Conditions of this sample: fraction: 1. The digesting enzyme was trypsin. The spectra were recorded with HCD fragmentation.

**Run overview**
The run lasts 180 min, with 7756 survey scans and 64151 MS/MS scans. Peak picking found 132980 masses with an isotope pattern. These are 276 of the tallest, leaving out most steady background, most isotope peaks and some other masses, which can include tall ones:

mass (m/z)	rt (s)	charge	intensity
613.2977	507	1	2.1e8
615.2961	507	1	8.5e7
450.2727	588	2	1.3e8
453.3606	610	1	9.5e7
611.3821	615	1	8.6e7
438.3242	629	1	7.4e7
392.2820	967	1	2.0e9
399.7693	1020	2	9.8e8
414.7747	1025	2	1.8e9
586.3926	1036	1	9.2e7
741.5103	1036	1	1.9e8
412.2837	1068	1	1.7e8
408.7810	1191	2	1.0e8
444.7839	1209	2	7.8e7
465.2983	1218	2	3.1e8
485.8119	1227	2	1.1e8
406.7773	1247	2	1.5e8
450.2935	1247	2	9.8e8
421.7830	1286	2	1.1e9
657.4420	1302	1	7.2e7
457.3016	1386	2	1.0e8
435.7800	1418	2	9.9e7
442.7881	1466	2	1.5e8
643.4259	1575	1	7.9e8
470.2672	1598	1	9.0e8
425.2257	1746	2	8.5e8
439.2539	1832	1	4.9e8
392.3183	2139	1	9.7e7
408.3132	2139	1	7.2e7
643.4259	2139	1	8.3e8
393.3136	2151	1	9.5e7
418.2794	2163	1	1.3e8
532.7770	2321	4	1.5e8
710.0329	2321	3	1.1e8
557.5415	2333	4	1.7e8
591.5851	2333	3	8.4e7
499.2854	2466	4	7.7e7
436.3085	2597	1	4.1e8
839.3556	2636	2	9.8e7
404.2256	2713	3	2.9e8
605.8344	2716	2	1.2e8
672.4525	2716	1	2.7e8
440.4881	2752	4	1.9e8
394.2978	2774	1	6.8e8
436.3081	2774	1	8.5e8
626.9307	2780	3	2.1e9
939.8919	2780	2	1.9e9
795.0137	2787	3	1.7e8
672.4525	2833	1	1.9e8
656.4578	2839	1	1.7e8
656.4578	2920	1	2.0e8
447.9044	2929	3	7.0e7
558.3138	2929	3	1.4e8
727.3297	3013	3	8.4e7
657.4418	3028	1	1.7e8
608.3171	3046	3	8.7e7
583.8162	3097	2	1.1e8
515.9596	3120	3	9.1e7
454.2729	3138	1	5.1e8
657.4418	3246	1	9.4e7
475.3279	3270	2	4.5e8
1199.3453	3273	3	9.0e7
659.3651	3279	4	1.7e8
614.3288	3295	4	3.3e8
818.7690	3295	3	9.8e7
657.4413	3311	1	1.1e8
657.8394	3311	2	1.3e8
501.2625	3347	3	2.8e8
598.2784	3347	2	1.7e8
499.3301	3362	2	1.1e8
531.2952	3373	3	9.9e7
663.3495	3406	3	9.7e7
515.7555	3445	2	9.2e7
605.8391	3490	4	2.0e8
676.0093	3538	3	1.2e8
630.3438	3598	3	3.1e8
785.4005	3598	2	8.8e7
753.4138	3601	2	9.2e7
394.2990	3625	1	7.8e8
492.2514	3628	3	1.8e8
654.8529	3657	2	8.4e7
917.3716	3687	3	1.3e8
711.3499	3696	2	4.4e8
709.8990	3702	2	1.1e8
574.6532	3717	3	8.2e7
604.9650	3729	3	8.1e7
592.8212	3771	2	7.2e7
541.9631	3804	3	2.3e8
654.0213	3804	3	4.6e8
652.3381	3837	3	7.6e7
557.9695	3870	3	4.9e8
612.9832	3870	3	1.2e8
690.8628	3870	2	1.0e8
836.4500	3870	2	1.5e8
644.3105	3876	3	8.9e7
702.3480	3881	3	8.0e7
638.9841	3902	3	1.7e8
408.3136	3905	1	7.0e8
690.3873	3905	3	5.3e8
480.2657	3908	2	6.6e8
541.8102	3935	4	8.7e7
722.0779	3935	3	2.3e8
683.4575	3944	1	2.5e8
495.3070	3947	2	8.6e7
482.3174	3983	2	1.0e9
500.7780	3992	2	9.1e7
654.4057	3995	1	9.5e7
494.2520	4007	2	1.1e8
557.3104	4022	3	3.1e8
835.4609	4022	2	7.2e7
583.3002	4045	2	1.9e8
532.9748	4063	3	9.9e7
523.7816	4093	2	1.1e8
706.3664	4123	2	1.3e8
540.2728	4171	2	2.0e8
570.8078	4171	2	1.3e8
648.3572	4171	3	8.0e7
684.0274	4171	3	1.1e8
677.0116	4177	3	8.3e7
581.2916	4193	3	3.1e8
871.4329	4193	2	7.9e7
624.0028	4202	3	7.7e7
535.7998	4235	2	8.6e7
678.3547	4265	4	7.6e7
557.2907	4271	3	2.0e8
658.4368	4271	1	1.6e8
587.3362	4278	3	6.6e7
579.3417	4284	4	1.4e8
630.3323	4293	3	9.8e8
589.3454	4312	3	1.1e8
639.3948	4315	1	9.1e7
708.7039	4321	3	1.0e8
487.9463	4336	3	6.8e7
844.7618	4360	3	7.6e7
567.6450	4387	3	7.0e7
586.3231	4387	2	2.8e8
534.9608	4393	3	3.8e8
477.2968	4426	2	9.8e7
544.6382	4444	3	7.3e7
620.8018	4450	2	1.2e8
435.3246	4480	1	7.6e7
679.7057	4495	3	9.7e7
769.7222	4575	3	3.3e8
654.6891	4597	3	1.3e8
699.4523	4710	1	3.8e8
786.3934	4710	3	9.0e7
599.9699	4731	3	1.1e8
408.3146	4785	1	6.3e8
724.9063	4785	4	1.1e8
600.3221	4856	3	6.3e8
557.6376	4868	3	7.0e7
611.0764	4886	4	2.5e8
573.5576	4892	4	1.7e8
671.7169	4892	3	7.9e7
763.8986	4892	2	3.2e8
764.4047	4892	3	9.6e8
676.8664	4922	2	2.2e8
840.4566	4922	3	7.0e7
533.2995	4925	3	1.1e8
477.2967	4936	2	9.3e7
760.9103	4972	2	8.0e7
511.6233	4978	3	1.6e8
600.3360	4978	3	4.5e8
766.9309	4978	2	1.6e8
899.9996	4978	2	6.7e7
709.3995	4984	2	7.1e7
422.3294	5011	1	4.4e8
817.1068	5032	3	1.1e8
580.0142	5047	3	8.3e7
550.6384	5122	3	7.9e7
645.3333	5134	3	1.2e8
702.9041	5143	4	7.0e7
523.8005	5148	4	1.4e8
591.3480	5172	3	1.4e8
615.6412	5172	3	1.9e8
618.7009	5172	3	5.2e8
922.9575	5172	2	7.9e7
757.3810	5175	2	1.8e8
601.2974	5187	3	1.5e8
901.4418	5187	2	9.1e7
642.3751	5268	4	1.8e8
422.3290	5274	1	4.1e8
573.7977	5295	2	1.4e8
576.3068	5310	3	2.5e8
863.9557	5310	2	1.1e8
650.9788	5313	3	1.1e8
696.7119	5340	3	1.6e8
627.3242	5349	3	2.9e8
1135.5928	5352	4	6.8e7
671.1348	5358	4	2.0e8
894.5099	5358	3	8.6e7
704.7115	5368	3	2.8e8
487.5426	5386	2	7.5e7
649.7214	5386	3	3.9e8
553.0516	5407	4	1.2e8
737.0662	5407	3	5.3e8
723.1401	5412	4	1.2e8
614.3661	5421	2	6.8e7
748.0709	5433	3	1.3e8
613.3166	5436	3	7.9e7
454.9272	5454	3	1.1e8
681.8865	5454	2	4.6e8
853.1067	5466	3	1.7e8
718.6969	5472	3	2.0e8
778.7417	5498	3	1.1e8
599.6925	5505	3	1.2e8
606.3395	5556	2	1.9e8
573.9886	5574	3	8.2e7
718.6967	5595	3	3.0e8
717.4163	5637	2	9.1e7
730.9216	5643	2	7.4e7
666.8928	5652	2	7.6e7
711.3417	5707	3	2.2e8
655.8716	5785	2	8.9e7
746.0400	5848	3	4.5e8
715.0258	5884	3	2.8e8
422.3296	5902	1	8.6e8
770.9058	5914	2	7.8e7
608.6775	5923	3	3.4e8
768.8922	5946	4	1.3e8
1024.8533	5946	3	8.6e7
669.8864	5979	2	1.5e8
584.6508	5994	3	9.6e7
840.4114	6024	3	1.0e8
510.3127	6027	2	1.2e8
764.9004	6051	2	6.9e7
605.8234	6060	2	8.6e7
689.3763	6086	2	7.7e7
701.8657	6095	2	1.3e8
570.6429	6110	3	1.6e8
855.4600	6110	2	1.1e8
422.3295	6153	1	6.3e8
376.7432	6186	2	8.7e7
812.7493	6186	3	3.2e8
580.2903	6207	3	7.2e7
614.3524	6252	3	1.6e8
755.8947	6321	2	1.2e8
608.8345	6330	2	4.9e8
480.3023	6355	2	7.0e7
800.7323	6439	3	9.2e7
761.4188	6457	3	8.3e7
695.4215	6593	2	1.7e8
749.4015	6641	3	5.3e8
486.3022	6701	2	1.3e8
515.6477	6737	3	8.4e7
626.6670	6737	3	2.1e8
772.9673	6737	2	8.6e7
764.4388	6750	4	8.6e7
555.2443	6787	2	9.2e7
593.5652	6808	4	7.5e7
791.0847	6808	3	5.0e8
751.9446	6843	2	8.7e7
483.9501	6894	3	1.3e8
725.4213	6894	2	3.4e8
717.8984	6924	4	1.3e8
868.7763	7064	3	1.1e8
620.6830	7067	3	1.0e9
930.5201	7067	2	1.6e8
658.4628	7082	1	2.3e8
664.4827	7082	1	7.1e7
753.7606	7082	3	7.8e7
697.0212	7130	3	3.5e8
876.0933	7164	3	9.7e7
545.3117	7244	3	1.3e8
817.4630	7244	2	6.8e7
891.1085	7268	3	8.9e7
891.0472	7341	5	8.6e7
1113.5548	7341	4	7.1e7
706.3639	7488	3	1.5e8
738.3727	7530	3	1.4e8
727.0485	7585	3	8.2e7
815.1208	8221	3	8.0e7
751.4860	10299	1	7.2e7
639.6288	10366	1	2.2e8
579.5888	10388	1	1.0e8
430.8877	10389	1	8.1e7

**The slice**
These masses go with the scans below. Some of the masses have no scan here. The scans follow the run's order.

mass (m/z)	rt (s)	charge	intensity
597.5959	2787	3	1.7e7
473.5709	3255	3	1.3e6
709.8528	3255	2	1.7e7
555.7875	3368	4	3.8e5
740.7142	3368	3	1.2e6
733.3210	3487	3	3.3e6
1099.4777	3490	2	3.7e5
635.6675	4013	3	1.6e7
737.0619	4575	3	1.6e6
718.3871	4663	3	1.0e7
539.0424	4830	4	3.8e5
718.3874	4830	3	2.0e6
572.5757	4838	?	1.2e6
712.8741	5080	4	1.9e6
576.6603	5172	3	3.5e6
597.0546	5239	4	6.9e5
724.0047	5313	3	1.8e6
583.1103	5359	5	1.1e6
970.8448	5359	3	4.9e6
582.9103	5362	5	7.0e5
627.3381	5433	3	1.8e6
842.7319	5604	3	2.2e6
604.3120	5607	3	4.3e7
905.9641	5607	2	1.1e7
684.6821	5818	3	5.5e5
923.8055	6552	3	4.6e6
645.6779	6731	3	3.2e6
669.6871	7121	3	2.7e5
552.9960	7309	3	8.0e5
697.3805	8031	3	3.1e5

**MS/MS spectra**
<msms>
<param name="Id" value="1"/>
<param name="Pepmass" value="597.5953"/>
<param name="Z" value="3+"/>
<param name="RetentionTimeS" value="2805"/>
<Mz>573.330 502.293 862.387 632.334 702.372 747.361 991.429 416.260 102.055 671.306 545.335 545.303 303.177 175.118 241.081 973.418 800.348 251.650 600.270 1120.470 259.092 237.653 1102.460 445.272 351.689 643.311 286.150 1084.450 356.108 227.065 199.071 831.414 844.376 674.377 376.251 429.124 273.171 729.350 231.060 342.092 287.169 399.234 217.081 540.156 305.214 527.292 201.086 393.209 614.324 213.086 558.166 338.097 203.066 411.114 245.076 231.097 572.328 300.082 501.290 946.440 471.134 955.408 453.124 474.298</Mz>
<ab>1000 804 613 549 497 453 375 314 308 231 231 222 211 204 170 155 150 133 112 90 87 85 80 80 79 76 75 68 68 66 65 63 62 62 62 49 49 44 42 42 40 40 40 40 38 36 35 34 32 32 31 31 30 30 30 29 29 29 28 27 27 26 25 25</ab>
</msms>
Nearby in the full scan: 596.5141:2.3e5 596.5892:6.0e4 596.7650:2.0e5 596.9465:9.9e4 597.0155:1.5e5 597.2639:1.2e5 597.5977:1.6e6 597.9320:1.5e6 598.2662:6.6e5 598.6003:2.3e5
Top candidate: [+304.2071]-AS[+79.9663]GAEEDDSELQR
Match probability: 0.99
Alternatives: none
Matched peaks: 102.055: imm E; 175.118: y1; 199.071: int(SE-H2O); 201.086: int(AE); 203.066: int(DS); 217.081: int(SE); 227.065: int(ED-H2O); 231.060: int(DD); 231.097: int(EE-CO); 241.081: int(EE-H2O); 245.076: int(ED); 259.092: int(EE); 286.150: y2-NH3; 303.177: y2; 305.214: whole tag; 376.251: b1; 399.234: y3-NH3; 416.260: y3; 445.272: b2-H3PO4; 502.293: b3-H3PO4; 527.292: y4-H2O; 545.303: y4; 573.330: b4-H3PO4; 600.270: b3; 614.324: y5-H2O; 632.334: y5; 643.311: a4; 671.306: b4; 702.372: b5-H3PO4; 729.350: y6-H2O; 747.361: y6; 800.348: b5; 831.414: b6-H3PO4; 844.376: y7-H2O; 862.387: y7; 946.440: b7-H3PO4; 973.418: y8-H2O; 991.429: y8; 1102.460: y9-H2O; 1120.470: y9

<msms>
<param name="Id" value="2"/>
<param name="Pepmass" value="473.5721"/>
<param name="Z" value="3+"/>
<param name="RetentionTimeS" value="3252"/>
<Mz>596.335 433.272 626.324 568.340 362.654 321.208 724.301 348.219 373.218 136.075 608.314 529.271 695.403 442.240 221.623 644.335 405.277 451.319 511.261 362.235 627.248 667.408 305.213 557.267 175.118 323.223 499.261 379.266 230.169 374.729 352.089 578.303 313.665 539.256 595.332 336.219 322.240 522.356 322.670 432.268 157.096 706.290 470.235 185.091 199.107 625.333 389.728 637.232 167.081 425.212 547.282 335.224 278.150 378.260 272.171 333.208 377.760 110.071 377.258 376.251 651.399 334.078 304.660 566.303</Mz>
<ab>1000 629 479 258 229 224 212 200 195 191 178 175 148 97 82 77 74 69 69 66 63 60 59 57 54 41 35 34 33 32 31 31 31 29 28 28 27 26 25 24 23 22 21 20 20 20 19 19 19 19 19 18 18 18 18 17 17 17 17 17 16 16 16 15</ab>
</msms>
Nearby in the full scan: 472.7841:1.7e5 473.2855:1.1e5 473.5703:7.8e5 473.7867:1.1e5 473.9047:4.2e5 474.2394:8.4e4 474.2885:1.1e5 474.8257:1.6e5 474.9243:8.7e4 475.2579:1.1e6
Top candidate: [+304.2071]-GAYVPSS[+79.9663]PTR
Match probability: 0.98
Alternatives: none
Matched peaks: 136.075: imm Y; 157.096: int(PS-CO); 167.081: int(PS-H2O); 175.118: y1; 185.091: int(PS); 199.107: int(PT); 221.623: y4-H3PO4 2+; 305.213: whole tag; 313.665: y6-H3PO4 2+; 334.078: int(PSS[+79.9663]-H2O); 352.089: int(PSS[+79.9663]); 362.235: b1; 362.654: y6 2+; 373.218: y3; 405.277: a2; 433.272: b2; 442.240: y4-H3PO4; 529.271: y5-H3PO4; 568.340: a3; 596.335: b3; 626.324: y6-H3PO4; 627.248: y5; 667.408: a4; 695.403: b4; 706.290: y6-H2O; 724.301: y6

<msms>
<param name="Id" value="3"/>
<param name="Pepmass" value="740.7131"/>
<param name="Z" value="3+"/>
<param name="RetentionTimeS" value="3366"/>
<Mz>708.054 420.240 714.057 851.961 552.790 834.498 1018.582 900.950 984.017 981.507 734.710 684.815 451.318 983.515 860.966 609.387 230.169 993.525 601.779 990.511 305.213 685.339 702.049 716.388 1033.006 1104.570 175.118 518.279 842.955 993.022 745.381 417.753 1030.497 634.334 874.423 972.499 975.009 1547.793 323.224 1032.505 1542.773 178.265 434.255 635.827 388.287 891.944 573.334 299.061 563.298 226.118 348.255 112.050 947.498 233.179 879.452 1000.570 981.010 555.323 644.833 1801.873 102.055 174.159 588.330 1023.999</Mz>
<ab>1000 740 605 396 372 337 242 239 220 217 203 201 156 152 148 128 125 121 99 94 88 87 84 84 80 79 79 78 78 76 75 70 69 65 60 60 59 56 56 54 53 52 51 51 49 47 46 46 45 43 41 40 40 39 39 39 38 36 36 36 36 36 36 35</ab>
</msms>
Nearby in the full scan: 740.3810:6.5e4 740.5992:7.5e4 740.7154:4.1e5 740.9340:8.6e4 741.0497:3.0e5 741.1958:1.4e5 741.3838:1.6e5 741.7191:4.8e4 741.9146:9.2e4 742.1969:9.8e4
Top candidate: [+304.2071]-DPAGAYRS[+79.9663]PSPQGTK[+304.2071]
Match probability: 0.99
Alternatives: none
Matched peaks: 226.118: int(PQ); 305.213: whole tag; 417.753: y5 2+; 420.240: b1; 451.318: y1; 518.279: b7 2+; 552.790: b8-H3PO4 2+; 588.330: b3; 601.779: b8 2+; 609.387: y3; 644.833: b10-H3PO4 2+; 684.815: b10-H2O 2+; 708.054: precursor-H3PO4 3+; 716.388: b5; 734.710: precursor-H2O 3+; 834.498: y5; 851.961: y14-H3PO4 2+; 879.452: b6; 891.944: y14-H2O 2+; 900.950: y14 2+; 1000.570: y7-H2O; 1018.582: y7; 1104.570: b8-H3PO4

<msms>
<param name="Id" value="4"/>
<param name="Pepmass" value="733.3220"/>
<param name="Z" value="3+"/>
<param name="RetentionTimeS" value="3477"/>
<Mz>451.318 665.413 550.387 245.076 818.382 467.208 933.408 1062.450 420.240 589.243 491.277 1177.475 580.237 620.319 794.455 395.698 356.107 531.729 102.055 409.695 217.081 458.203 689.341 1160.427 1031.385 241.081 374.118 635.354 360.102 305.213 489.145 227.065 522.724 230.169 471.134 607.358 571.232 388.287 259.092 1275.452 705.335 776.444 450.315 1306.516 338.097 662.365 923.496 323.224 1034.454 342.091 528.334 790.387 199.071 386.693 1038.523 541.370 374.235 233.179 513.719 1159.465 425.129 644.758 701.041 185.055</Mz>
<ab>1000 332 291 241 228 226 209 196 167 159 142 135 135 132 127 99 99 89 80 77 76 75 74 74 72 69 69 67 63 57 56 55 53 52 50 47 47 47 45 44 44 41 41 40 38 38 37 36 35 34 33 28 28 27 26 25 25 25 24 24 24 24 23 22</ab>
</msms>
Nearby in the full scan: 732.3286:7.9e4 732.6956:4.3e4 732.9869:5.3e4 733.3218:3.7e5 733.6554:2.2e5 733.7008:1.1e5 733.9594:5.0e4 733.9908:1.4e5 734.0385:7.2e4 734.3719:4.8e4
Top candidate: [+304.2071]-DAES[+79.9663]EDEDEEDVK[+304.2071]
Match probability: 0.99
Alternatives: none
Matched peaks: 102.055: imm E; 217.081: int(ED-CO); 227.065: int(ED-H2O); 241.081: int(EE-H2O); 245.076: int(ED); 259.092: int(EE); 305.213: whole tag; 342.091: int(DED-H2O); 356.107: int(EDE-H2O); 360.102: int(DED); 374.118: int(EDE); 420.240: b1; 451.318: y1; 489.145: int(EDED); 491.277: b2; 550.387: y2; 620.319: b3; 665.413: y3; 689.341: b4-H3PO4; 776.444: y4-H2O; 794.455: y4; 818.382: b5-H3PO4; 923.496: y5; 933.408: b6-H3PO4; 1031.385: b6; 1038.523: y6; 1062.450: b7-H3PO4; 1160.427: b7; 1177.475: b8-H3PO4; 1275.452: b8; 1306.516: b9-H3PO4

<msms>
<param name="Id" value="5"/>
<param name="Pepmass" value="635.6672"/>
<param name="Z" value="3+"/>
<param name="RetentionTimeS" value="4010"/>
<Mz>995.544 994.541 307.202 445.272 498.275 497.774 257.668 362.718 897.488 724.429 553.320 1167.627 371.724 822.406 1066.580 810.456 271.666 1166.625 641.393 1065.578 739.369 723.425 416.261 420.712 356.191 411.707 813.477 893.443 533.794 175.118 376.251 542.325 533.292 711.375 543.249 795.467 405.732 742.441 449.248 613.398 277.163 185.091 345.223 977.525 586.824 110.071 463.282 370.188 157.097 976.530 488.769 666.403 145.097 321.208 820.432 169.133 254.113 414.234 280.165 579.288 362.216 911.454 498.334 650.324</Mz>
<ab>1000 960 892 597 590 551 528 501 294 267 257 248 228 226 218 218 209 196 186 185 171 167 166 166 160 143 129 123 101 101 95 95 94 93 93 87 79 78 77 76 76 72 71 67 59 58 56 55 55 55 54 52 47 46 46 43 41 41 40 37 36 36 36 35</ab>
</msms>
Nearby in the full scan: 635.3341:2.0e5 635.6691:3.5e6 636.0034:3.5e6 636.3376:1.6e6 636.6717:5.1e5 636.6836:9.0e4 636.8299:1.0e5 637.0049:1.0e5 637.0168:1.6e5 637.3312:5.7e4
Top candidate: [+304.2071]-AS[+79.9663]PVTAPSSGLHAAVR
Match probability: 0.99
Alternatives: none
Matched peaks: 110.071: imm H; 157.097: int(PS-CO); 175.118: y1; 185.091: int(PS); 277.163: y5 2+; 345.223: y3; 362.216: y7 2+; 376.251: b1; 405.732: y8 2+; 416.261: y4; 445.272: b2-H3PO4; 449.248: y9 2+; 488.769: y10-H2O 2+; 497.774: y10 2+; 498.275: y10 2+ 13C; 533.292: y11 2+; 533.794: y11 2+ 13C; 542.325: b3-H3PO4; 543.249: b2; 553.320: y5; 579.288: int(PSSGLH); 641.393: b4-H3PO4; 666.403: y6; 711.375: a4; 723.425: y7; 739.369: b4; 742.441: b5-H3PO4; 810.456: y8; 813.477: b6-H3PO4; 822.406: b5-H2O; 893.443: b6-H2O; 897.488: y9; 911.454: b6; 976.530: y10-H2O; 977.525: y10-H2O 13C; 994.541: y10; 995.544: y10 13C; 1065.578: y11; 1066.580: y11 13C; 1166.625: y12; 1167.627: y12 13C

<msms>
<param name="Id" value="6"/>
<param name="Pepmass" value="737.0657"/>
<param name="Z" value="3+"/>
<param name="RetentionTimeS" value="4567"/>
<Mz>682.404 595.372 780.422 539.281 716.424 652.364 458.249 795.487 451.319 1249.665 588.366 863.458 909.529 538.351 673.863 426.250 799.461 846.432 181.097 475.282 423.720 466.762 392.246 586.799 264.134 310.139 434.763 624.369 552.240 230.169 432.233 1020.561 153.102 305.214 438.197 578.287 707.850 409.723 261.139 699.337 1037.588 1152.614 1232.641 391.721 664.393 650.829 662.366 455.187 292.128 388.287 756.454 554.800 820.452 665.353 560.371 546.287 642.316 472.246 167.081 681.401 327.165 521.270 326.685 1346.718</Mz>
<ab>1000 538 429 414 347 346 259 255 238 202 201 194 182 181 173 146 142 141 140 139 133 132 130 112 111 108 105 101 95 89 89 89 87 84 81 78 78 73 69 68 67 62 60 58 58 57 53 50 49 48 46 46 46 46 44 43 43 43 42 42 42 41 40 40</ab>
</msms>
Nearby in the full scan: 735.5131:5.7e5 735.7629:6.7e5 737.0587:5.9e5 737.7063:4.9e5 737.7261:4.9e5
Top candidate: [+304.2071]-SM[+15.9949]LQT[-18.0106]PPDQNLSGSK[+304.2071]
Match probability: 0.90
Alternatives: none
Matched peaks: 153.102: int(T[-18.0106]P-CO); 181.097: int(T[-18.0106]P); 305.214: whole tag; 310.139: int(PPD); 392.246: b1; 438.197: int(PPDQ); 451.319: y1; 455.187: int(PDQN); 475.282: b2-CH4SO; 521.270: b2-H2O; 538.351: y2; 539.281: b2; 552.240: int(PPDQN); 588.366: b3-CH4SO; 595.372: y3; 624.369: a3; 652.364: b3; 664.393: y4-H2O; 665.353: y10-NH3 2+; 673.863: y10 2+; 682.404: y4; 716.424: b4-CH4SO; 780.422: b4; 795.487: y5; 799.461: b5-CH4SO; 846.432: b5-NH3; 863.458: b5; 909.529: y6; 1020.561: y7-NH3; 1037.588: y7; 1152.614: y8; 1232.641: y9-NH3; 1249.665: y9; 1346.718: y10

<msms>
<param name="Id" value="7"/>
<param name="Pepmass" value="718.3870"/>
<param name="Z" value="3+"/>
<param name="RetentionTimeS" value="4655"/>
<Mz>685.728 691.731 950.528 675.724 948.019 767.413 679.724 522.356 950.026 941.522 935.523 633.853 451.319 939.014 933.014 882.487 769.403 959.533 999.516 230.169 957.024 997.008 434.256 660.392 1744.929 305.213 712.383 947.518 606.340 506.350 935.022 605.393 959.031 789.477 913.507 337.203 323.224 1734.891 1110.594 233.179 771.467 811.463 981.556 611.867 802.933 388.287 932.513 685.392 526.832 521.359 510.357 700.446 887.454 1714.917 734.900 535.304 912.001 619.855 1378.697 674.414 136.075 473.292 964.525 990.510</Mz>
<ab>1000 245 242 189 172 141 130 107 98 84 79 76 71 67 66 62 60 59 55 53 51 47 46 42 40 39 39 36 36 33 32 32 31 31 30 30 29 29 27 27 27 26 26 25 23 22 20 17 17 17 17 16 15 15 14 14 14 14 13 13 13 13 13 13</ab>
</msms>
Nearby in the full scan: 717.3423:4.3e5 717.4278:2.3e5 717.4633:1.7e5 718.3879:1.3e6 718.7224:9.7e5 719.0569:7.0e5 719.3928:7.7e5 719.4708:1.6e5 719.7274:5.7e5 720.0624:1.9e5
Top candidate: [+304.2071]-ETAYIVERPST[+79.9663]AK[+304.2071]
Match probability: 0.75
Alternatives: [+304.2071]-ETAYIVERPS[+79.9663]TAK[+304.2071] (0.20)
The site of the modification is ambiguous.
Matched peaks, taking the likeliest candidate: 136.075: imm Y; 305.213: whole tag; 434.256: b1; 451.319: y1; 473.292: y6-H3PO4 2+; 522.356: y2; 535.304: b2; 605.393: y3-H3PO4; 606.340: b3; 633.853: b8 2+; 685.728: precursor-H3PO4 3+; 712.383: precursor-H2O 3+; 767.413: b11-H3PO4 2+; 769.403: b4; 789.477: y5-H3PO4; 802.933: b12-H3PO4 2+; 811.463: y12-H3PO4 2+; 882.487: b5; 887.454: y5; 981.556: b6; 1110.594: b7

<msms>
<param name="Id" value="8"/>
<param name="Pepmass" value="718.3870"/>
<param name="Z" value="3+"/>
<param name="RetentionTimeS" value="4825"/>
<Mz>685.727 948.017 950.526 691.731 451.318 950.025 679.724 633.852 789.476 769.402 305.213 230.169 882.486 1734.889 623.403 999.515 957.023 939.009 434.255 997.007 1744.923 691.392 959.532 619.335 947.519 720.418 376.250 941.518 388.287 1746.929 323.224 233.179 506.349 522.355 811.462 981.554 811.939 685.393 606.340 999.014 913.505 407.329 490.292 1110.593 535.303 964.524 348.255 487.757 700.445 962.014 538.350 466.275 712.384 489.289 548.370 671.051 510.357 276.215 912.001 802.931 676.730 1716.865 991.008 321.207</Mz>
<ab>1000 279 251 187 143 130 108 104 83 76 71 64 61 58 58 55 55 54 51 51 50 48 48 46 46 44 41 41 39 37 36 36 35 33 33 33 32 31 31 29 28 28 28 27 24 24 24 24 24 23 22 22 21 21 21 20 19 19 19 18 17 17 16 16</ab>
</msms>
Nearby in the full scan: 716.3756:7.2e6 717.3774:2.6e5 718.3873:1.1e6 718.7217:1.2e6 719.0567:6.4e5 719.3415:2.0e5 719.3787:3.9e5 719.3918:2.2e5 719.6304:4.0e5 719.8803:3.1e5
Top candidate: [+304.2071]-ETAYIVERPS[+79.9663]TAK[+304.2071]
Match probability: 0.98
Alternatives: none
Matched peaks: 305.213: whole tag; 434.255: b1; 451.318: y1; 522.355: y2; 535.303: b2; 606.340: b3; 623.403: y3; 633.852: b8 2+; 685.727: precursor-H3PO4 3+; 712.384: precursor-H2O 3+; 769.402: b4; 789.476: y5-H3PO4; 802.931: b12-H3PO4 2+; 811.462: y12-H3PO4 2+; 882.486: b5; 981.554: b6; 1110.593: b7

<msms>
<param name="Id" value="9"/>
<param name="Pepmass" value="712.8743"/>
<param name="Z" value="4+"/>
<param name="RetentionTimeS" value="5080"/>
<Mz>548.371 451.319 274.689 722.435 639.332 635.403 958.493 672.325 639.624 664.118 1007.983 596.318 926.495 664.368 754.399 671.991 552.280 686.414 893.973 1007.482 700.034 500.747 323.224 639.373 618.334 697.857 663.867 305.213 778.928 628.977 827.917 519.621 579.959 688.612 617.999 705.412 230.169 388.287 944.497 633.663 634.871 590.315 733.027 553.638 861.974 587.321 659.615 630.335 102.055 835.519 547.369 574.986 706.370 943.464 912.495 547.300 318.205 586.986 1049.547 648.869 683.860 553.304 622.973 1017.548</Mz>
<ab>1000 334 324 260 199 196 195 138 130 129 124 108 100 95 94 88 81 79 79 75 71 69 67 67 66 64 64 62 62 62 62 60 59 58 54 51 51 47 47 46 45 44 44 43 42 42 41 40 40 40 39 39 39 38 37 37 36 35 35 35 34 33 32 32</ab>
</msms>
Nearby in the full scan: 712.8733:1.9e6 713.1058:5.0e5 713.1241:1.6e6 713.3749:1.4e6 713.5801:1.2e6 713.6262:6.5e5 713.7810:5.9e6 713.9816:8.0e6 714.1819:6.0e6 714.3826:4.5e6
Top candidate: [+304.2071]-SRS[+79.9663]ERPPTVLM[+15.9949]TEELSSPK[+304.2071]
Match probability: 0.60
Alternatives: [+304.2071]-S[+79.9663]RSERPPTVLM[+15.9949]TEELSSPK[+304.2071] (0.25); [+304.2071]-SRSERPPT[+79.9663]VLM[+15.9949]TEELSSPK[+304.2071] (0.05)
The site of the modification is ambiguous.
Matched peaks, taking the likeliest candidate: 102.055: imm E; 274.689: y2 2+; 305.213: whole tag; 318.205: y3 2+; 451.319: y1; 500.747: b5 2+; 547.300: y7 2+; 548.371: y2; 552.280: b11 3+; 628.977: b13 3+; 635.403: y3; 648.869: b9-H3PO4 2+; 671.991: b14 3+; 672.325: b14 3+ 13C; 697.857: b9 2+; 705.412: y4-NH3; 722.435: y4; 754.399: b10 2+; 778.928: b11-H3PO4 2+; 827.917: b11 2+; 835.519: y5; 893.973: b13-H3PO4 2+; 958.493: b14-H3PO4 2+; 1007.482: b14 2+; 1007.983: b14 2+ 13C

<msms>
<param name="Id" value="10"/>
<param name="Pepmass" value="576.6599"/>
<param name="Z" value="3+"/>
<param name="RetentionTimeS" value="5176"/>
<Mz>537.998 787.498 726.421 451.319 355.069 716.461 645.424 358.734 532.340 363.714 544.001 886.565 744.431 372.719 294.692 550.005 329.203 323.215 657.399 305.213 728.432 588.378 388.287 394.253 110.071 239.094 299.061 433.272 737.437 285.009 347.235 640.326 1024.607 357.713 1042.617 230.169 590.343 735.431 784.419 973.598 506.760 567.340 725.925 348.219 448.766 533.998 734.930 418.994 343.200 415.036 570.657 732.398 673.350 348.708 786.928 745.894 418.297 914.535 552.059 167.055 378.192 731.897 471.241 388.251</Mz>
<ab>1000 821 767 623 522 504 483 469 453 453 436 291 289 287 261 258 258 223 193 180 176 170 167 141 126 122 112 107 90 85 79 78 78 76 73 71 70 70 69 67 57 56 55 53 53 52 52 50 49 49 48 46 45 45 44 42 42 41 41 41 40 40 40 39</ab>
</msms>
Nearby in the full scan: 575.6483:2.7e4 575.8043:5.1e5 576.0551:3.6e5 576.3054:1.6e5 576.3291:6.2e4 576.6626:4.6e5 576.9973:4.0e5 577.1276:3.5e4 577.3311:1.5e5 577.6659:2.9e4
Top candidate: [+304.2071]-GAVLAAVSS[+79.9663]HK[+304.2071]
Match probability: 0.99
Alternatives: none
Matched peaks: 110.071: imm H; 294.692: y2 2+; 305.213: whole tag; 329.203: y3-H3PO4 2+; 372.719: y4-H3PO4 2+; 378.192: y3 2+; 433.272: b2; 451.319: y1; 471.241: y5 2+; 506.760: y6 2+; 532.340: b3; 544.001: precursor-H3PO4 3+; 570.657: precursor-H2O 3+; 588.378: y2; 590.343: b10-H3PO4 2+; 645.424: b4; 657.399: y3-H3PO4; 716.461: b5; 744.431: y4-H3PO4; 787.498: b6; 886.565: b7; 914.535: y6-H3PO4; 973.598: b8; 1042.617: b9-H3PO4

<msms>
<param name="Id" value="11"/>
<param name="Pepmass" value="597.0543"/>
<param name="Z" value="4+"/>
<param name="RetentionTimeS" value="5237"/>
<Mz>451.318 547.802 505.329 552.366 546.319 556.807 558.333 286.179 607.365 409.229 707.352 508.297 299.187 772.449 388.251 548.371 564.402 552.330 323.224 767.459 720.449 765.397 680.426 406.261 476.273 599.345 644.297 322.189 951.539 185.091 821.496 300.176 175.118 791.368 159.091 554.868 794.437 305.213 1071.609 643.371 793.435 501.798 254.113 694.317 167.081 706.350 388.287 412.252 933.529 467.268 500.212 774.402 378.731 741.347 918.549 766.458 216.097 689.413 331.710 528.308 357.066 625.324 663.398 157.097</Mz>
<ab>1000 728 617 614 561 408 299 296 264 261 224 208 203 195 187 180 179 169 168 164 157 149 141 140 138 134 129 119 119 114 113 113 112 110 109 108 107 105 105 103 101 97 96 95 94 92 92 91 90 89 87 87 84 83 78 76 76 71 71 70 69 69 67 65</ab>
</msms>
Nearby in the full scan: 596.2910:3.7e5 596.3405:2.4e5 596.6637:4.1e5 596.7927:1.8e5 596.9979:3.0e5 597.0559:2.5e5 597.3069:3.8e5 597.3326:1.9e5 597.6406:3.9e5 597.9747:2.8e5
Top candidate: [+304.2071]-GTT[+79.9663]PPPPSWEPSSQTK[+304.2071]
Match probability: 0.50
Alternatives: [+304.2071]-GT[+79.9663]TPPPPSWEPSSQTK[+304.2071] (0.40); [+304.2071]-TGT[+79.9663]PPPPSWEPSSQTK[+304.2071] (0.05)
Matched peaks, taking the likeliest candidate: 159.091: imm W; 305.213: whole tag; 331.710: y3-H2O 2+; 451.318: y1; 467.268: y6-H2O 2+; 476.273: y6 2+; 500.212: int(PSWE); 546.319: b3-H3PO4; 552.366: y2; 625.324: y8-NH3 2+; 643.371: b4-H3PO4; 644.297: b3; 663.398: y3-NH3; 680.426: y3; 694.317: int(PPPSWE); 741.347: b4; 765.397: y11-H2O 2+; 767.459: y4; 774.402: y11 2+; 933.529: y6-H2O; 951.539: y6

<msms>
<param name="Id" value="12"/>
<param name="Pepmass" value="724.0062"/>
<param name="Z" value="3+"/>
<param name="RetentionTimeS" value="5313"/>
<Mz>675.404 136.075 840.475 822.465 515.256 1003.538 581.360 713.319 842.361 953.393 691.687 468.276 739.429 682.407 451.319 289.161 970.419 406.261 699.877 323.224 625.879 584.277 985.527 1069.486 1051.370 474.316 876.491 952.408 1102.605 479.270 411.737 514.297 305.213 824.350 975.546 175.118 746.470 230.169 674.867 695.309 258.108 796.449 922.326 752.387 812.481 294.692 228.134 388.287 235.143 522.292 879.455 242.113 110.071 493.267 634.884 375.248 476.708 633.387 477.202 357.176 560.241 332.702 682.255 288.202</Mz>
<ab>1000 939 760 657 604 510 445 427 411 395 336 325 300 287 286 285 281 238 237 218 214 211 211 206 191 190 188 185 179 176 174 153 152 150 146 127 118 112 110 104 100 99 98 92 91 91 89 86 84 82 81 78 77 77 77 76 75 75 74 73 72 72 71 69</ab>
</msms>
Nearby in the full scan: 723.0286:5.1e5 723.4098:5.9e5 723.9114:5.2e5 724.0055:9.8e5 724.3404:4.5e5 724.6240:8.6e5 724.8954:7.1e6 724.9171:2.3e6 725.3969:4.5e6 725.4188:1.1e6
Top candidate: [+304.2071]-YLTGTYVQEES[+79.9663]PEGGR
Match probability: 0.99
Alternatives: none
Matched peaks: 136.075: imm Y; 175.118: y1; 228.134: int(VQ); 258.108: int(QE); 289.161: y3; 305.213: whole tag; 357.176: int(VQE); 468.276: b1; 515.256: y5; 581.360: b2; 584.277: y6-H3PO4; 682.255: y6; 682.407: b3; 713.319: y7-H3PO4; 739.429: b4; 812.481: a5; 822.465: b5-H2O; 840.475: b5; 842.361: y8-H3PO4; 922.326: y8-H2O; 970.419: y9-H3PO4; 975.546: a6; 985.527: b6-H2O; 1003.538: b6; 1051.370: y9-NH3; 1069.486: y10-H3PO4; 1102.605: b7

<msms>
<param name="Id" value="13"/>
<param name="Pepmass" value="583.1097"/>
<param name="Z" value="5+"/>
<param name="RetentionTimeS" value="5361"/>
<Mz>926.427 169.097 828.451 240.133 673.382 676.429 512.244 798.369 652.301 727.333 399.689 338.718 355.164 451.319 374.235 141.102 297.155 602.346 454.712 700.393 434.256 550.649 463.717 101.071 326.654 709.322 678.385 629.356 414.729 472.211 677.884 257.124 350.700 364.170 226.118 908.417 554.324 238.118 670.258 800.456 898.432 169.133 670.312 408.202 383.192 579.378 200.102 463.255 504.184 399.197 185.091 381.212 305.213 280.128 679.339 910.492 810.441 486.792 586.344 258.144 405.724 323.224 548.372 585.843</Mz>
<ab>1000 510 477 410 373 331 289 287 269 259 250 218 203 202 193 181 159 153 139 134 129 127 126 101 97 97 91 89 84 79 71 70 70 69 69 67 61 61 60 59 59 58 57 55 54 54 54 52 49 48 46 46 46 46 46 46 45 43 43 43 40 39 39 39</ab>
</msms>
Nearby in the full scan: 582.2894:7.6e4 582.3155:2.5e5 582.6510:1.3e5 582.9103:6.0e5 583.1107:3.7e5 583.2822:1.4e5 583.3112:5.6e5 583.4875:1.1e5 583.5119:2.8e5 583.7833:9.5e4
Top candidate: [+304.2071]-EPAAPAS[+79.9663]PAPSPVPSPTPAQPQK[+304.2071] as its M+1 isotope
Match probability: 0.70
Alternatives: [+304.2071]-EPAAPASPAPS[+79.9663]PVPSPTPAQPQK[+304.2071] as its M+1 isotope (0.25)
The site of the modification is ambiguous.
Matched peaks, taking the likeliest candidate: 101.071: imm Q; 305.213: whole tag; 338.718: y3 2+; 434.256: b1; 451.319: y1; 486.792: y6 2+; 579.378: y2; 585.843: y8 2+; 586.344: y8 2+ 13C; 602.346: b3; 629.356: y9 2+; 673.382: b4; 676.429: y3; 677.884: y10 2+; 678.385: y10 2+ 13C; 910.492: b7-H3PO4

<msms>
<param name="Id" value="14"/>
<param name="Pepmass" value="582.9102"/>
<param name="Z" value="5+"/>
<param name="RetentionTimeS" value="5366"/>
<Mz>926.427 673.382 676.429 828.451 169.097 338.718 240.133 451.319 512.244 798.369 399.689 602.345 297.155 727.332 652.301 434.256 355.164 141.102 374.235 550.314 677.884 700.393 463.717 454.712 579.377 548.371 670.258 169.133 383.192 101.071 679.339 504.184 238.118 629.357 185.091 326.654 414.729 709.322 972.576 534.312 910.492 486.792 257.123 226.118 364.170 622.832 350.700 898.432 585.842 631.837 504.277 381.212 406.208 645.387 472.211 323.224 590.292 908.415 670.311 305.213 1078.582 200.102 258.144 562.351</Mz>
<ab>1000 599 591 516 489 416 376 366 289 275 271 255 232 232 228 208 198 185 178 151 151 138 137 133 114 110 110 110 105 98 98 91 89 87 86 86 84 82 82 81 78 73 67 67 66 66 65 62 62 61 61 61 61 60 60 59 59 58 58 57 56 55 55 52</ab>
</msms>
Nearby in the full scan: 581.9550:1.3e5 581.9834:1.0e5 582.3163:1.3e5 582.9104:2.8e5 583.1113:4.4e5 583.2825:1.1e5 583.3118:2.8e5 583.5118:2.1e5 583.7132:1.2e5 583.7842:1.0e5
Top candidate: [+304.2071]-EPAAPAS[+79.9663]PAPSPVPSPTPAQPQK[+304.2071]
Match probability: 0.95
Alternatives: none
Matched peaks: 101.071: imm Q; 240.133: int(PAA); 297.155: int(PAQ); 305.213: whole tag; 338.718: y3 2+; 381.212: int(PSPV); 383.192: int(PSPT); 434.256: b1; 451.319: y1; 486.792: y6 2+; 504.184: int(PAS[+79.9663]PA); 562.351: y2-NH3; 579.377: y2; 585.842: y8 2+; 602.345: b3; 629.357: y9 2+; 645.387: a4; 673.382: b4; 676.429: y3; 677.884: y10 2+; 910.492: b7-H3PO4; 972.576: y6; 1078.582: b9-H3PO4

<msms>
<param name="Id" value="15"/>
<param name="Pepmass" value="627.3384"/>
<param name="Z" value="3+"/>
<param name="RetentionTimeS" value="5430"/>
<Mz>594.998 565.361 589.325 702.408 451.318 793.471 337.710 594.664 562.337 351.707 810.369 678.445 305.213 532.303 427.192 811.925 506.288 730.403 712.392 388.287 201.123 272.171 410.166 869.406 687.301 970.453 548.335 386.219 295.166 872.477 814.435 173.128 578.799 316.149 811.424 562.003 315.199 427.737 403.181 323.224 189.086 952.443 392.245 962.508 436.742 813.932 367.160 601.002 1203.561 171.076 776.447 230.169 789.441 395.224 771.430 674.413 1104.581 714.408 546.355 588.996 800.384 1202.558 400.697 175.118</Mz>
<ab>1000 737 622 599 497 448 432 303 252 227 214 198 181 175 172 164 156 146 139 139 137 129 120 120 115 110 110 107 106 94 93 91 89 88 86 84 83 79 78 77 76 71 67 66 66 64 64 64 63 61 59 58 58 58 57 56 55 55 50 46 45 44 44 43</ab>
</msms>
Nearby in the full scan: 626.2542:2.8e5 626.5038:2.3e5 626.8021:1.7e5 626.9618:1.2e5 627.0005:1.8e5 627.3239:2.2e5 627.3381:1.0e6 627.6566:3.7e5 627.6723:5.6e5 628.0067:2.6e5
Top candidate: [+304.2071]-SNT[+79.9663]ISTVDLNK[+304.2071]
Match probability: 0.98
Alternatives: none
Matched peaks: 171.076: int(ST-H2O); 173.128: int(IS-CO); 189.086: int(ST); 201.123: int(IS); 305.213: whole tag; 316.149: int(TVD); 392.245: b1; 403.181: int(STVD); 451.318: y1; 506.288: b2; 532.303: y7-NH3 2+; 548.335: y2-NH3; 565.361: y2; 589.325: b3-H3PO4; 678.445: y3; 687.301: b3; 702.408: b4-H3PO4; 776.447: y4-NH3; 789.441: b5-H3PO4; 793.471: y4; 800.384: b4; 869.406: b5-H2O; 970.453: b6-H2O; 1104.581: b8-H3PO4; 1202.558: b8; 1203.561: b8 13C

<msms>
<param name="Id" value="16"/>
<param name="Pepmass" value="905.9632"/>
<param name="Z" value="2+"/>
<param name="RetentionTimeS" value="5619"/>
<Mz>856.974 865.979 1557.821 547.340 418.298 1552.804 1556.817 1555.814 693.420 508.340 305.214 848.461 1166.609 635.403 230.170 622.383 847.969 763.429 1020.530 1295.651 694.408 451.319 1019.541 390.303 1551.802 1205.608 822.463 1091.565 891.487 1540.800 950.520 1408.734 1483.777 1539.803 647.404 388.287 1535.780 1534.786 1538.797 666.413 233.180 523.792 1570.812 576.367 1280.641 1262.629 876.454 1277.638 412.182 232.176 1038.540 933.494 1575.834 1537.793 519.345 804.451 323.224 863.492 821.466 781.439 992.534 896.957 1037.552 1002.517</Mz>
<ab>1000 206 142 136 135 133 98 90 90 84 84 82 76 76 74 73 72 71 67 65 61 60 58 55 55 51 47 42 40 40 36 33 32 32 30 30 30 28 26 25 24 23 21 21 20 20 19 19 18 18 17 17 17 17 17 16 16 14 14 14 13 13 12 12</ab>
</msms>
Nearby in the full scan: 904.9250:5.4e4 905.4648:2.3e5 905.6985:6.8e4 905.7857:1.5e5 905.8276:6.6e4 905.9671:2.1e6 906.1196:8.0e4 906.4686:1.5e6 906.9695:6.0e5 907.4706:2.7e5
Top candidate: [+304.2071]-LEFS[+79.9663]QEANGK[+304.2071]
Match probability: 0.99
Alternatives: none
Matched peaks: 305.214: whole tag; 390.303: a1; 418.298: b1; 451.319: y1; 508.340: y2; 519.345: a2; 547.340: b2; 622.383: y3; 666.413: a3; 693.420: y4; 694.408: b3; 763.429: b4-H3PO4; 804.451: y5-H2O; 822.463: y5; 856.974: precursor-H3PO4 2+; 891.487: b5-H3PO4; 896.957: precursor-H2O 2+; 933.494: y6-NH3; 950.520: y6; 1019.541: y7-H3PO4; 1020.530: b6-H3PO4; 1091.565: b7-H3PO4; 1166.609: y8-H3PO4; 1205.608: b8-H3PO4; 1262.629: b9-H3PO4; 1295.651: y9-H3PO4

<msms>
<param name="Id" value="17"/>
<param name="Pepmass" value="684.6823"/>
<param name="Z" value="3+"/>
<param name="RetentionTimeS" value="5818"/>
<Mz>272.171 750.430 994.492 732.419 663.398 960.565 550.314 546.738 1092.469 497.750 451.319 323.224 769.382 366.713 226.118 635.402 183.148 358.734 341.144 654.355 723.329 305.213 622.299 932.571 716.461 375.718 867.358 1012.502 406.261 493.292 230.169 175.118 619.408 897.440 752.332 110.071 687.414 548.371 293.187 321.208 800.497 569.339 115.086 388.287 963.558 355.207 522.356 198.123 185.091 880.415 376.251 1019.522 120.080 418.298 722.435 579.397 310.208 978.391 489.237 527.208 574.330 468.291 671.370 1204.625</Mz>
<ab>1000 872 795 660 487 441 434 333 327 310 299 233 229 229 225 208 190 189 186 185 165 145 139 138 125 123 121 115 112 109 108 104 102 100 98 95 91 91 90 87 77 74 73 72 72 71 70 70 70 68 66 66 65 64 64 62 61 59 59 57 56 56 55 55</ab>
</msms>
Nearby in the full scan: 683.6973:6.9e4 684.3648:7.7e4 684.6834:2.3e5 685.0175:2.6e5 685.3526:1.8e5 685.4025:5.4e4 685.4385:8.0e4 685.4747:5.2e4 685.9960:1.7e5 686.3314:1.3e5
Top candidate: [+304.2071]-TSGISPLPQDGELT[+79.9663]PR
Match probability: 0.99
Alternatives: none
Matched peaks: 175.118: y1; 185.091: int(SP); 198.123: int(PQ-CO); 226.118: int(PQ); 272.171: y2; 305.213: whole tag; 341.144: int(PQD); 355.207: y3-H3PO4; 406.261: b1; 468.291: y4-H3PO4; 493.292: b2; 497.750: y9-H3PO4 2+; 527.208: int(PQDGE); 546.738: y9 2+; 550.314: b3; 635.402: a4; 654.355: y6-H3PO4; 663.398: b4; 722.435: a5; 732.419: b5-H2O; 750.430: b5; 752.332: y6; 769.382: y7-H3PO4; 867.358: y7; 897.440: y8-H3PO4; 932.571: a7; 960.565: b7; 978.391: y8-NH3; 994.492: y9-H3PO4; 1092.469: y9; 1204.625: y11-H3PO4

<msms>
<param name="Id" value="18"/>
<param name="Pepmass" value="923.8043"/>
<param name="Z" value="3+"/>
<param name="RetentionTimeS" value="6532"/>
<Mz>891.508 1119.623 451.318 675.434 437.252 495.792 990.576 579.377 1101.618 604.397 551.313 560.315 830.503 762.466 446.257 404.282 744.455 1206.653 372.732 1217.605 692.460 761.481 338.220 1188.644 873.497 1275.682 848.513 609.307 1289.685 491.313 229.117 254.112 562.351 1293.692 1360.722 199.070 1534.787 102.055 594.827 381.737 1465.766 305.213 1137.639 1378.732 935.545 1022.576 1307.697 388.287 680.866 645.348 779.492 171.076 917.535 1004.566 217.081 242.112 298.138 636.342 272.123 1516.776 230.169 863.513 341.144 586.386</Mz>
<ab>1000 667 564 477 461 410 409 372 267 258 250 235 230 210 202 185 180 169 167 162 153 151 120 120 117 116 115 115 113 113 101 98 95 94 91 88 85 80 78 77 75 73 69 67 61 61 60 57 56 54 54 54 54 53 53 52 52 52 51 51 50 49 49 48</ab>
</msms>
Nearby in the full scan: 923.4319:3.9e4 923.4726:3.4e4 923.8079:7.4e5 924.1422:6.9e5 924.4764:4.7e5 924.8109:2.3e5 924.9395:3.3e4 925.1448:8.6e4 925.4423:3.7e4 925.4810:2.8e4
Top candidate: [+304.2071]-VSIASEVESTASSPSSS[+79.9663]SLQK[+304.2071]
Match probability: 0.50
Alternatives: [+304.2071]-VSIASEVESTASSPSSSS[+79.9663]LQK[+304.2071] (0.30); [+304.2071]-VSIASEVESTASSPSS[+79.9663]SSLQK[+304.2071] (0.15)
The site of the modification is ambiguous.
Matched peaks, taking the likeliest candidate: 102.055: imm E; 199.070: int(SE-H2O); 217.081: int(SE); 229.117: int(EV); 254.112: int(SSP-H2O); 272.123: int(SSP); 305.213: whole tag; 338.220: y3-NH3 2+; 381.737: y4-NH3 2+; 404.282: b1; 451.318: y1; 491.313: b2; 560.315: y8-H3PO4 2+; 562.351: y2-NH3; 579.377: y2; 586.386: b3-H2O; 604.397: b3; 609.307: y8 2+; 675.434: b4; 692.460: y3; 744.455: b5-H2O; 761.481: y4-H2O; 762.466: b5; 779.492: y4; 848.513: y5-H3PO4; 863.513: a6; 873.497: b6-H2O; 891.508: b6; 935.545: y6-H3PO4; 990.576: b7; 1022.576: y7-H3PO4; 1101.618: b8-H2O; 1119.623: b8; 1188.644: b9-H2O; 1206.653: b9; 1217.605: y8; 1289.685: b10-H2O; 1293.692: y10-H3PO4; 1307.697: b10; 1360.722: b11-H2O; 1378.732: b11; 1465.766: b12; 1534.787: b13-H2O

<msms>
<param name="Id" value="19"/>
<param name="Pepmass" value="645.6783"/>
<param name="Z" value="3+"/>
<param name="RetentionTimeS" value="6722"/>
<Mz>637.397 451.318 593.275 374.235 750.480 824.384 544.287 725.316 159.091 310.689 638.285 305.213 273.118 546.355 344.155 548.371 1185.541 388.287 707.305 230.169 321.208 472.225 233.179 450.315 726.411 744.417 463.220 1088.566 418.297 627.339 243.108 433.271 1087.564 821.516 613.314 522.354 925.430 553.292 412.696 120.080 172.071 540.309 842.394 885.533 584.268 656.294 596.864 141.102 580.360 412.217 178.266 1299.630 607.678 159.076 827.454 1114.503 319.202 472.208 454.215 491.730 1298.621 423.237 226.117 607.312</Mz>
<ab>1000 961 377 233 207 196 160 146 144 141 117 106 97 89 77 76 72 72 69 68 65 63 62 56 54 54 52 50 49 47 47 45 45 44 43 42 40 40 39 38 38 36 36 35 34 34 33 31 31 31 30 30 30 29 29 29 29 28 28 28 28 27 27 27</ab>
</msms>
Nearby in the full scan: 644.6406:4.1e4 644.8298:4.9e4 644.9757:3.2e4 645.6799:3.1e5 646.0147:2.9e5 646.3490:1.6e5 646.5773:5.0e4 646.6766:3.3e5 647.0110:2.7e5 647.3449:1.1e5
Top candidate: [+304.2071]-S[+79.9663]PSSVTGNALWK[+304.2071]
Match probability: 0.99
Alternatives: none
Matched peaks: 159.076: int(TG); 159.091: imm W; 172.071: int(GN); 243.108: int(GNA); 273.118: int(TGN); 305.213: whole tag; 310.689: y2-NH3 2+; 319.202: y2 2+; 344.155: int(TGNA); 451.318: y1; 472.208: b1; 637.397: y2; 638.285: b3-H2O; 656.294: b3; 725.316: b4-H2O; 744.417: b5-H3PO4; 750.480: y3; 821.516: y4; 824.384: b5-H2O; 842.394: b5; 925.430: b6-H2O; 1087.564: b9-H3PO4; 1088.566: b9-H3PO4 13C; 1114.503: b8; 1185.541: b9; 1298.621: b10; 1299.630: b10 13C

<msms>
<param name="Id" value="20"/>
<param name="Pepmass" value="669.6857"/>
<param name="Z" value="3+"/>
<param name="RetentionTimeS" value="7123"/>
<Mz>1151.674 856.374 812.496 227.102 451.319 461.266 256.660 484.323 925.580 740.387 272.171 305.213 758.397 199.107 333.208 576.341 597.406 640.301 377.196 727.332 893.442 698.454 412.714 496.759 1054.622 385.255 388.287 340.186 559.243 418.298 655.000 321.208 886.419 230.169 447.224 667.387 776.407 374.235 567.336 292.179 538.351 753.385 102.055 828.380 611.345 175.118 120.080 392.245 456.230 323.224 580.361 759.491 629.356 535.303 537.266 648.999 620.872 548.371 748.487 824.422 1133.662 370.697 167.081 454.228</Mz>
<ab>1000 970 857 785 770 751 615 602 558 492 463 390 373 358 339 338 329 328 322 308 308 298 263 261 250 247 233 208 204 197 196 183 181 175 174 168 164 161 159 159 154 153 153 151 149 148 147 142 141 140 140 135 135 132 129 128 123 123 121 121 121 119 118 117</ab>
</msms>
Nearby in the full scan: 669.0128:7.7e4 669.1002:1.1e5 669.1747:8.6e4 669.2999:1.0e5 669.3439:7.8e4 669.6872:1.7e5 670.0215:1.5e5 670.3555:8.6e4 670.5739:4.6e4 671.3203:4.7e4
Top candidate: [+304.2071]-SS[+79.9663]PAEPELNTIVIPR
Match probability: 0.95
Alternatives: none
Matched peaks: 102.055: imm E; 175.118: y1; 199.107: int(EP-CO); 227.102: int(EP); 272.171: y2; 305.213: whole tag; 340.186: int(PEL); 385.255: y3; 392.245: b1; 454.228: int(PELN); 461.266: b2-H3PO4; 484.323: y4; 559.243: b2; 567.336: y10-H2O 2+; 576.341: y10 2+; 597.406: y5; 629.356: b4-H3PO4; 698.454: y6; 727.332: b4; 758.397: b5-H3PO4; 812.496: y7; 828.380: a5; 856.374: b5; 925.580: y8; 1054.622: y9; 1133.662: y10-H2O; 1151.674: y10

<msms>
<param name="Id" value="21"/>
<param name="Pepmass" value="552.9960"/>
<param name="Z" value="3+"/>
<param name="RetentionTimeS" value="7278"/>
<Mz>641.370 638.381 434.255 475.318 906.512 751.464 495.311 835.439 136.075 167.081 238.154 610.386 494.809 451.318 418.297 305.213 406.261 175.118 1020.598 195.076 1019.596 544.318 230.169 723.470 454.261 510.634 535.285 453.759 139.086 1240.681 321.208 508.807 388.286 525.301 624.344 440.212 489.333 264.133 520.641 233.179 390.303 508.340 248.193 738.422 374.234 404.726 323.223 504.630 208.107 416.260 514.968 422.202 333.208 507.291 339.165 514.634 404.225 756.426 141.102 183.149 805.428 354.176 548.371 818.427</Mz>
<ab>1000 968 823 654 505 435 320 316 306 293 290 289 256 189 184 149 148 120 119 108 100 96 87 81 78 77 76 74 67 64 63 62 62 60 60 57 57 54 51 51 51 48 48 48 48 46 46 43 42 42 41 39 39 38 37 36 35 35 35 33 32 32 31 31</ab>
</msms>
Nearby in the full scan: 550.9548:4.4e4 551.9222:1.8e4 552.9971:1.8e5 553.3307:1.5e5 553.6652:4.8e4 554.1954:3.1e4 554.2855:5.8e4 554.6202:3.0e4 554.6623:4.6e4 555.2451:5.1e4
Top candidate: [+304.2071]-LGYLVS[-18.0106]PPQQIR
Match probability: 0.90
Alternatives: none
Matched peaks: 136.075: imm Y; 139.086: int(S[-18.0106]P-CO); 167.081: int(S[-18.0106]P); 175.118: y1; 264.133: int(S[-18.0106]PP); 305.213: whole tag; 354.176: int(PQQ); 390.303: a1; 404.225: y7 2+; 416.260: y3; 418.297: b1; 453.759: y8 2+; 454.261: y8 2+ 13C; 475.318: b2; 544.318: y4; 610.386: a3; 624.344: y5-NH3; 638.381: b3; 641.370: y5; 723.470: a4; 738.422: y6; 751.464: b4; 906.512: y8; 1019.596: y9; 1020.598: y9 13C

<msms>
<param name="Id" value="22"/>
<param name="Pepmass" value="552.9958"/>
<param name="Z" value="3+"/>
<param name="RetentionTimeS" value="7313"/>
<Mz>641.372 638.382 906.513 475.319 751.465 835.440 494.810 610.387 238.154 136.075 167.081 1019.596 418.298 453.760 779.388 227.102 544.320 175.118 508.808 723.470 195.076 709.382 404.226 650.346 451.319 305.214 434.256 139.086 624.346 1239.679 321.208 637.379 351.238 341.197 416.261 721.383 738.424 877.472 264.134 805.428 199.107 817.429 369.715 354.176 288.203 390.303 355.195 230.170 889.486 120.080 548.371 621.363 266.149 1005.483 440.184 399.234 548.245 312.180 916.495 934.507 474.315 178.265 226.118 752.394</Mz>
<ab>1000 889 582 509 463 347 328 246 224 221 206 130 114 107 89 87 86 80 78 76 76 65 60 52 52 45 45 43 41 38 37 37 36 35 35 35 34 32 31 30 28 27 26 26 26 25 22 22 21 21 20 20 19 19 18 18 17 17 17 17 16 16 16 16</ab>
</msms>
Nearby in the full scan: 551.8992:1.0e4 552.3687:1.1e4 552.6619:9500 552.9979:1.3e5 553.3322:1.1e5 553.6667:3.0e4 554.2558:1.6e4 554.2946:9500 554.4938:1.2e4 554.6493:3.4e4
The same precursor as scan 21. Shared peaks include scan 21's y3, y4, y5, y6, y7 2+, y8, y8 2+ and y9.
Top candidate: [+304.2071]-LGYLVS[-18.0106]PPQQIR
Match probability: 0.90
Alternatives: none
Matched peaks: 136.075: imm Y; 139.086: int(S[-18.0106]P-CO); 167.081: int(S[-18.0106]P); 175.118: y1; 226.118: int(PQ); 264.134: int(S[-18.0106]PP); 266.149: int(VS[-18.0106]P); 288.203: y2; 305.214: whole tag; 354.176: int(PQQ); 369.715: y6 2+; 390.303: a1; 399.234: y3-NH3; 404.226: y7 2+; 416.261: y3; 418.298: b1; 453.760: y8 2+; 475.319: b2; 544.320: y4; 610.387: a3; 624.346: y5-NH3; 638.382: b3; 641.372: y5; 723.470: a4; 738.424: y6; 751.465: b4; 889.486: y8-NH3; 906.513: y8; 1019.596: y9; 1239.679: y11

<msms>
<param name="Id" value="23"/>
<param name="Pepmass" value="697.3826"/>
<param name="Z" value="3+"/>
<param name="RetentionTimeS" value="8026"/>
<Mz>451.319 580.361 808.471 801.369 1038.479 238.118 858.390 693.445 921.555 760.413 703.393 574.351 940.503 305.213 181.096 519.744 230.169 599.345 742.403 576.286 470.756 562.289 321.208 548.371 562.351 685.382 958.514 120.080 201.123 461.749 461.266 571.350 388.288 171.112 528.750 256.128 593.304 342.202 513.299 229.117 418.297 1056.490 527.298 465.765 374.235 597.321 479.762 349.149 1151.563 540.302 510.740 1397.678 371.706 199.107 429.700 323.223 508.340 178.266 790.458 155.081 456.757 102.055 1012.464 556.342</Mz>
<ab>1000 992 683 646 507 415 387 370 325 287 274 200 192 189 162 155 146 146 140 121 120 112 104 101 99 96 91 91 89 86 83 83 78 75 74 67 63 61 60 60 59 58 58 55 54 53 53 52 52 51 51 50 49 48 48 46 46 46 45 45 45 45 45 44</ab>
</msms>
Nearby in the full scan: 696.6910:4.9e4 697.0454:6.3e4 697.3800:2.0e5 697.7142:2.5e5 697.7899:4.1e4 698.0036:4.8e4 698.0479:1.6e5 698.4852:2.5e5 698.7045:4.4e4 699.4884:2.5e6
Top candidate: [+304.2071]-S[+79.9663]SLEGPTILDIEK[+304.2071]
Match probability: 0.50
Alternatives: [+304.2071]-SS[+79.9663]LEGPTILDIEK[+304.2071] (0.45)
The site of the modification is ambiguous.
Matched peaks, taking the likeliest candidate: 102.055: imm E; 155.081: int(GP); 171.112: int(PT-CO); 181.096: int(PT-H2O); 199.107: int(PT); 201.123: int(SL); 229.117: int(LD); 238.118: int(GPT-H2O); 256.128: int(GPT); 305.213: whole tag; 342.202: int(ILD); 451.319: y1; 461.266: b2-H3PO4; 540.302: int(PTILD); 562.351: y2-H2O; 574.351: b3-H3PO4; 580.361: y2; 693.445: y3; 703.393: b4-H3PO4; 760.413: b5-H3PO4; 790.458: y4-H2O; 801.369: b4; 808.471: y4; 858.390: b5; 921.555: y5; 958.514: b7-H3PO4; 1038.479: b7-H2O; 1056.490: b7; 1151.563: b8-H2O; 1397.678: b10

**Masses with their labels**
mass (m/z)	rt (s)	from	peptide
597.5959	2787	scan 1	[+304.2071]-AS[+79.9663]GAEEDDSELQR
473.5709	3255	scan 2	[+304.2071]-GAYVPSS[+79.9663]PTR
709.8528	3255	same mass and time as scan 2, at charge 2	[+304.2071]-GAYVPSS[+79.9663]PTR
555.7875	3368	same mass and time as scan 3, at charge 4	[+304.2071]-DPAGAYRS[+79.9663]PSPQGTK[+304.2071]
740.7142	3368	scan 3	[+304.2071]-DPAGAYRS[+79.9663]PSPQGTK[+304.2071]
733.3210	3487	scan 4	[+304.2071]-DAES[+79.9663]EDEDEEDVK[+304.2071]
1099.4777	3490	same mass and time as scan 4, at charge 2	[+304.2071]-DAES[+79.9663]EDEDEEDVK[+304.2071]
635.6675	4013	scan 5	[+304.2071]-AS[+79.9663]PVTAPSSGLHAAVR
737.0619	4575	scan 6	[+304.2071]-SM[+15.9949]LQT[-18.0106]PPDQNLSGSK[+304.2071]
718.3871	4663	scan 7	[+304.2071]-ETAYIVERPST[+79.9663]AK[+304.2071] (site uncertain)
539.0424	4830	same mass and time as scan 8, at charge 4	[+304.2071]-ETAYIVERPS[+79.9663]TAK[+304.2071]
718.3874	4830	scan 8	[+304.2071]-ETAYIVERPS[+79.9663]TAK[+304.2071]
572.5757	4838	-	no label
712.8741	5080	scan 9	[+304.2071]-SRS[+79.9663]ERPPTVLM[+15.9949]TEELSSPK[+304.2071] (site uncertain)
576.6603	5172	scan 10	[+304.2071]-GAVLAAVSS[+79.9663]HK[+304.2071]
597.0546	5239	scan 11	[+304.2071]-GTT[+79.9663]PPPPSWEPSSQTK[+304.2071] (site uncertain)
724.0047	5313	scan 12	[+304.2071]-YLTGTYVQEES[+79.9663]PEGGR
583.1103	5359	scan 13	[+304.2071]-EPAAPAS[+79.9663]PAPSPVPSPTPAQPQK[+304.2071] as its M+1 isotope (site uncertain)
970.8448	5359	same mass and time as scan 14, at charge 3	[+304.2071]-EPAAPAS[+79.9663]PAPSPVPSPTPAQPQK[+304.2071]
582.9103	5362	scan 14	[+304.2071]-EPAAPAS[+79.9663]PAPSPVPSPTPAQPQK[+304.2071]
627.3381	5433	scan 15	[+304.2071]-SNT[+79.9663]ISTVDLNK[+304.2071]
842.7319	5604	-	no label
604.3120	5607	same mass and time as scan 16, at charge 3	[+304.2071]-LEFS[+79.9663]QEANGK[+304.2071]
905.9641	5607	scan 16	[+304.2071]-LEFS[+79.9663]QEANGK[+304.2071]
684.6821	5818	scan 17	[+304.2071]-TSGISPLPQDGELT[+79.9663]PR
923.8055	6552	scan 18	[+304.2071]-VSIASEVESTASSPSSS[+79.9663]SLQK[+304.2071] (site uncertain)
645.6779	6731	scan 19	[+304.2071]-S[+79.9663]PSSVTGNALWK[+304.2071]
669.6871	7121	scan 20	[+304.2071]-SS[+79.9663]PAEPELNTIVIPR
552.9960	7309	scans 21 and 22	[+304.2071]-LGYLVS[-18.0106]PPQQIR
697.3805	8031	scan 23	[+304.2071]-S[+79.9663]SLEGPTILDIEK[+304.2071] (site uncertain)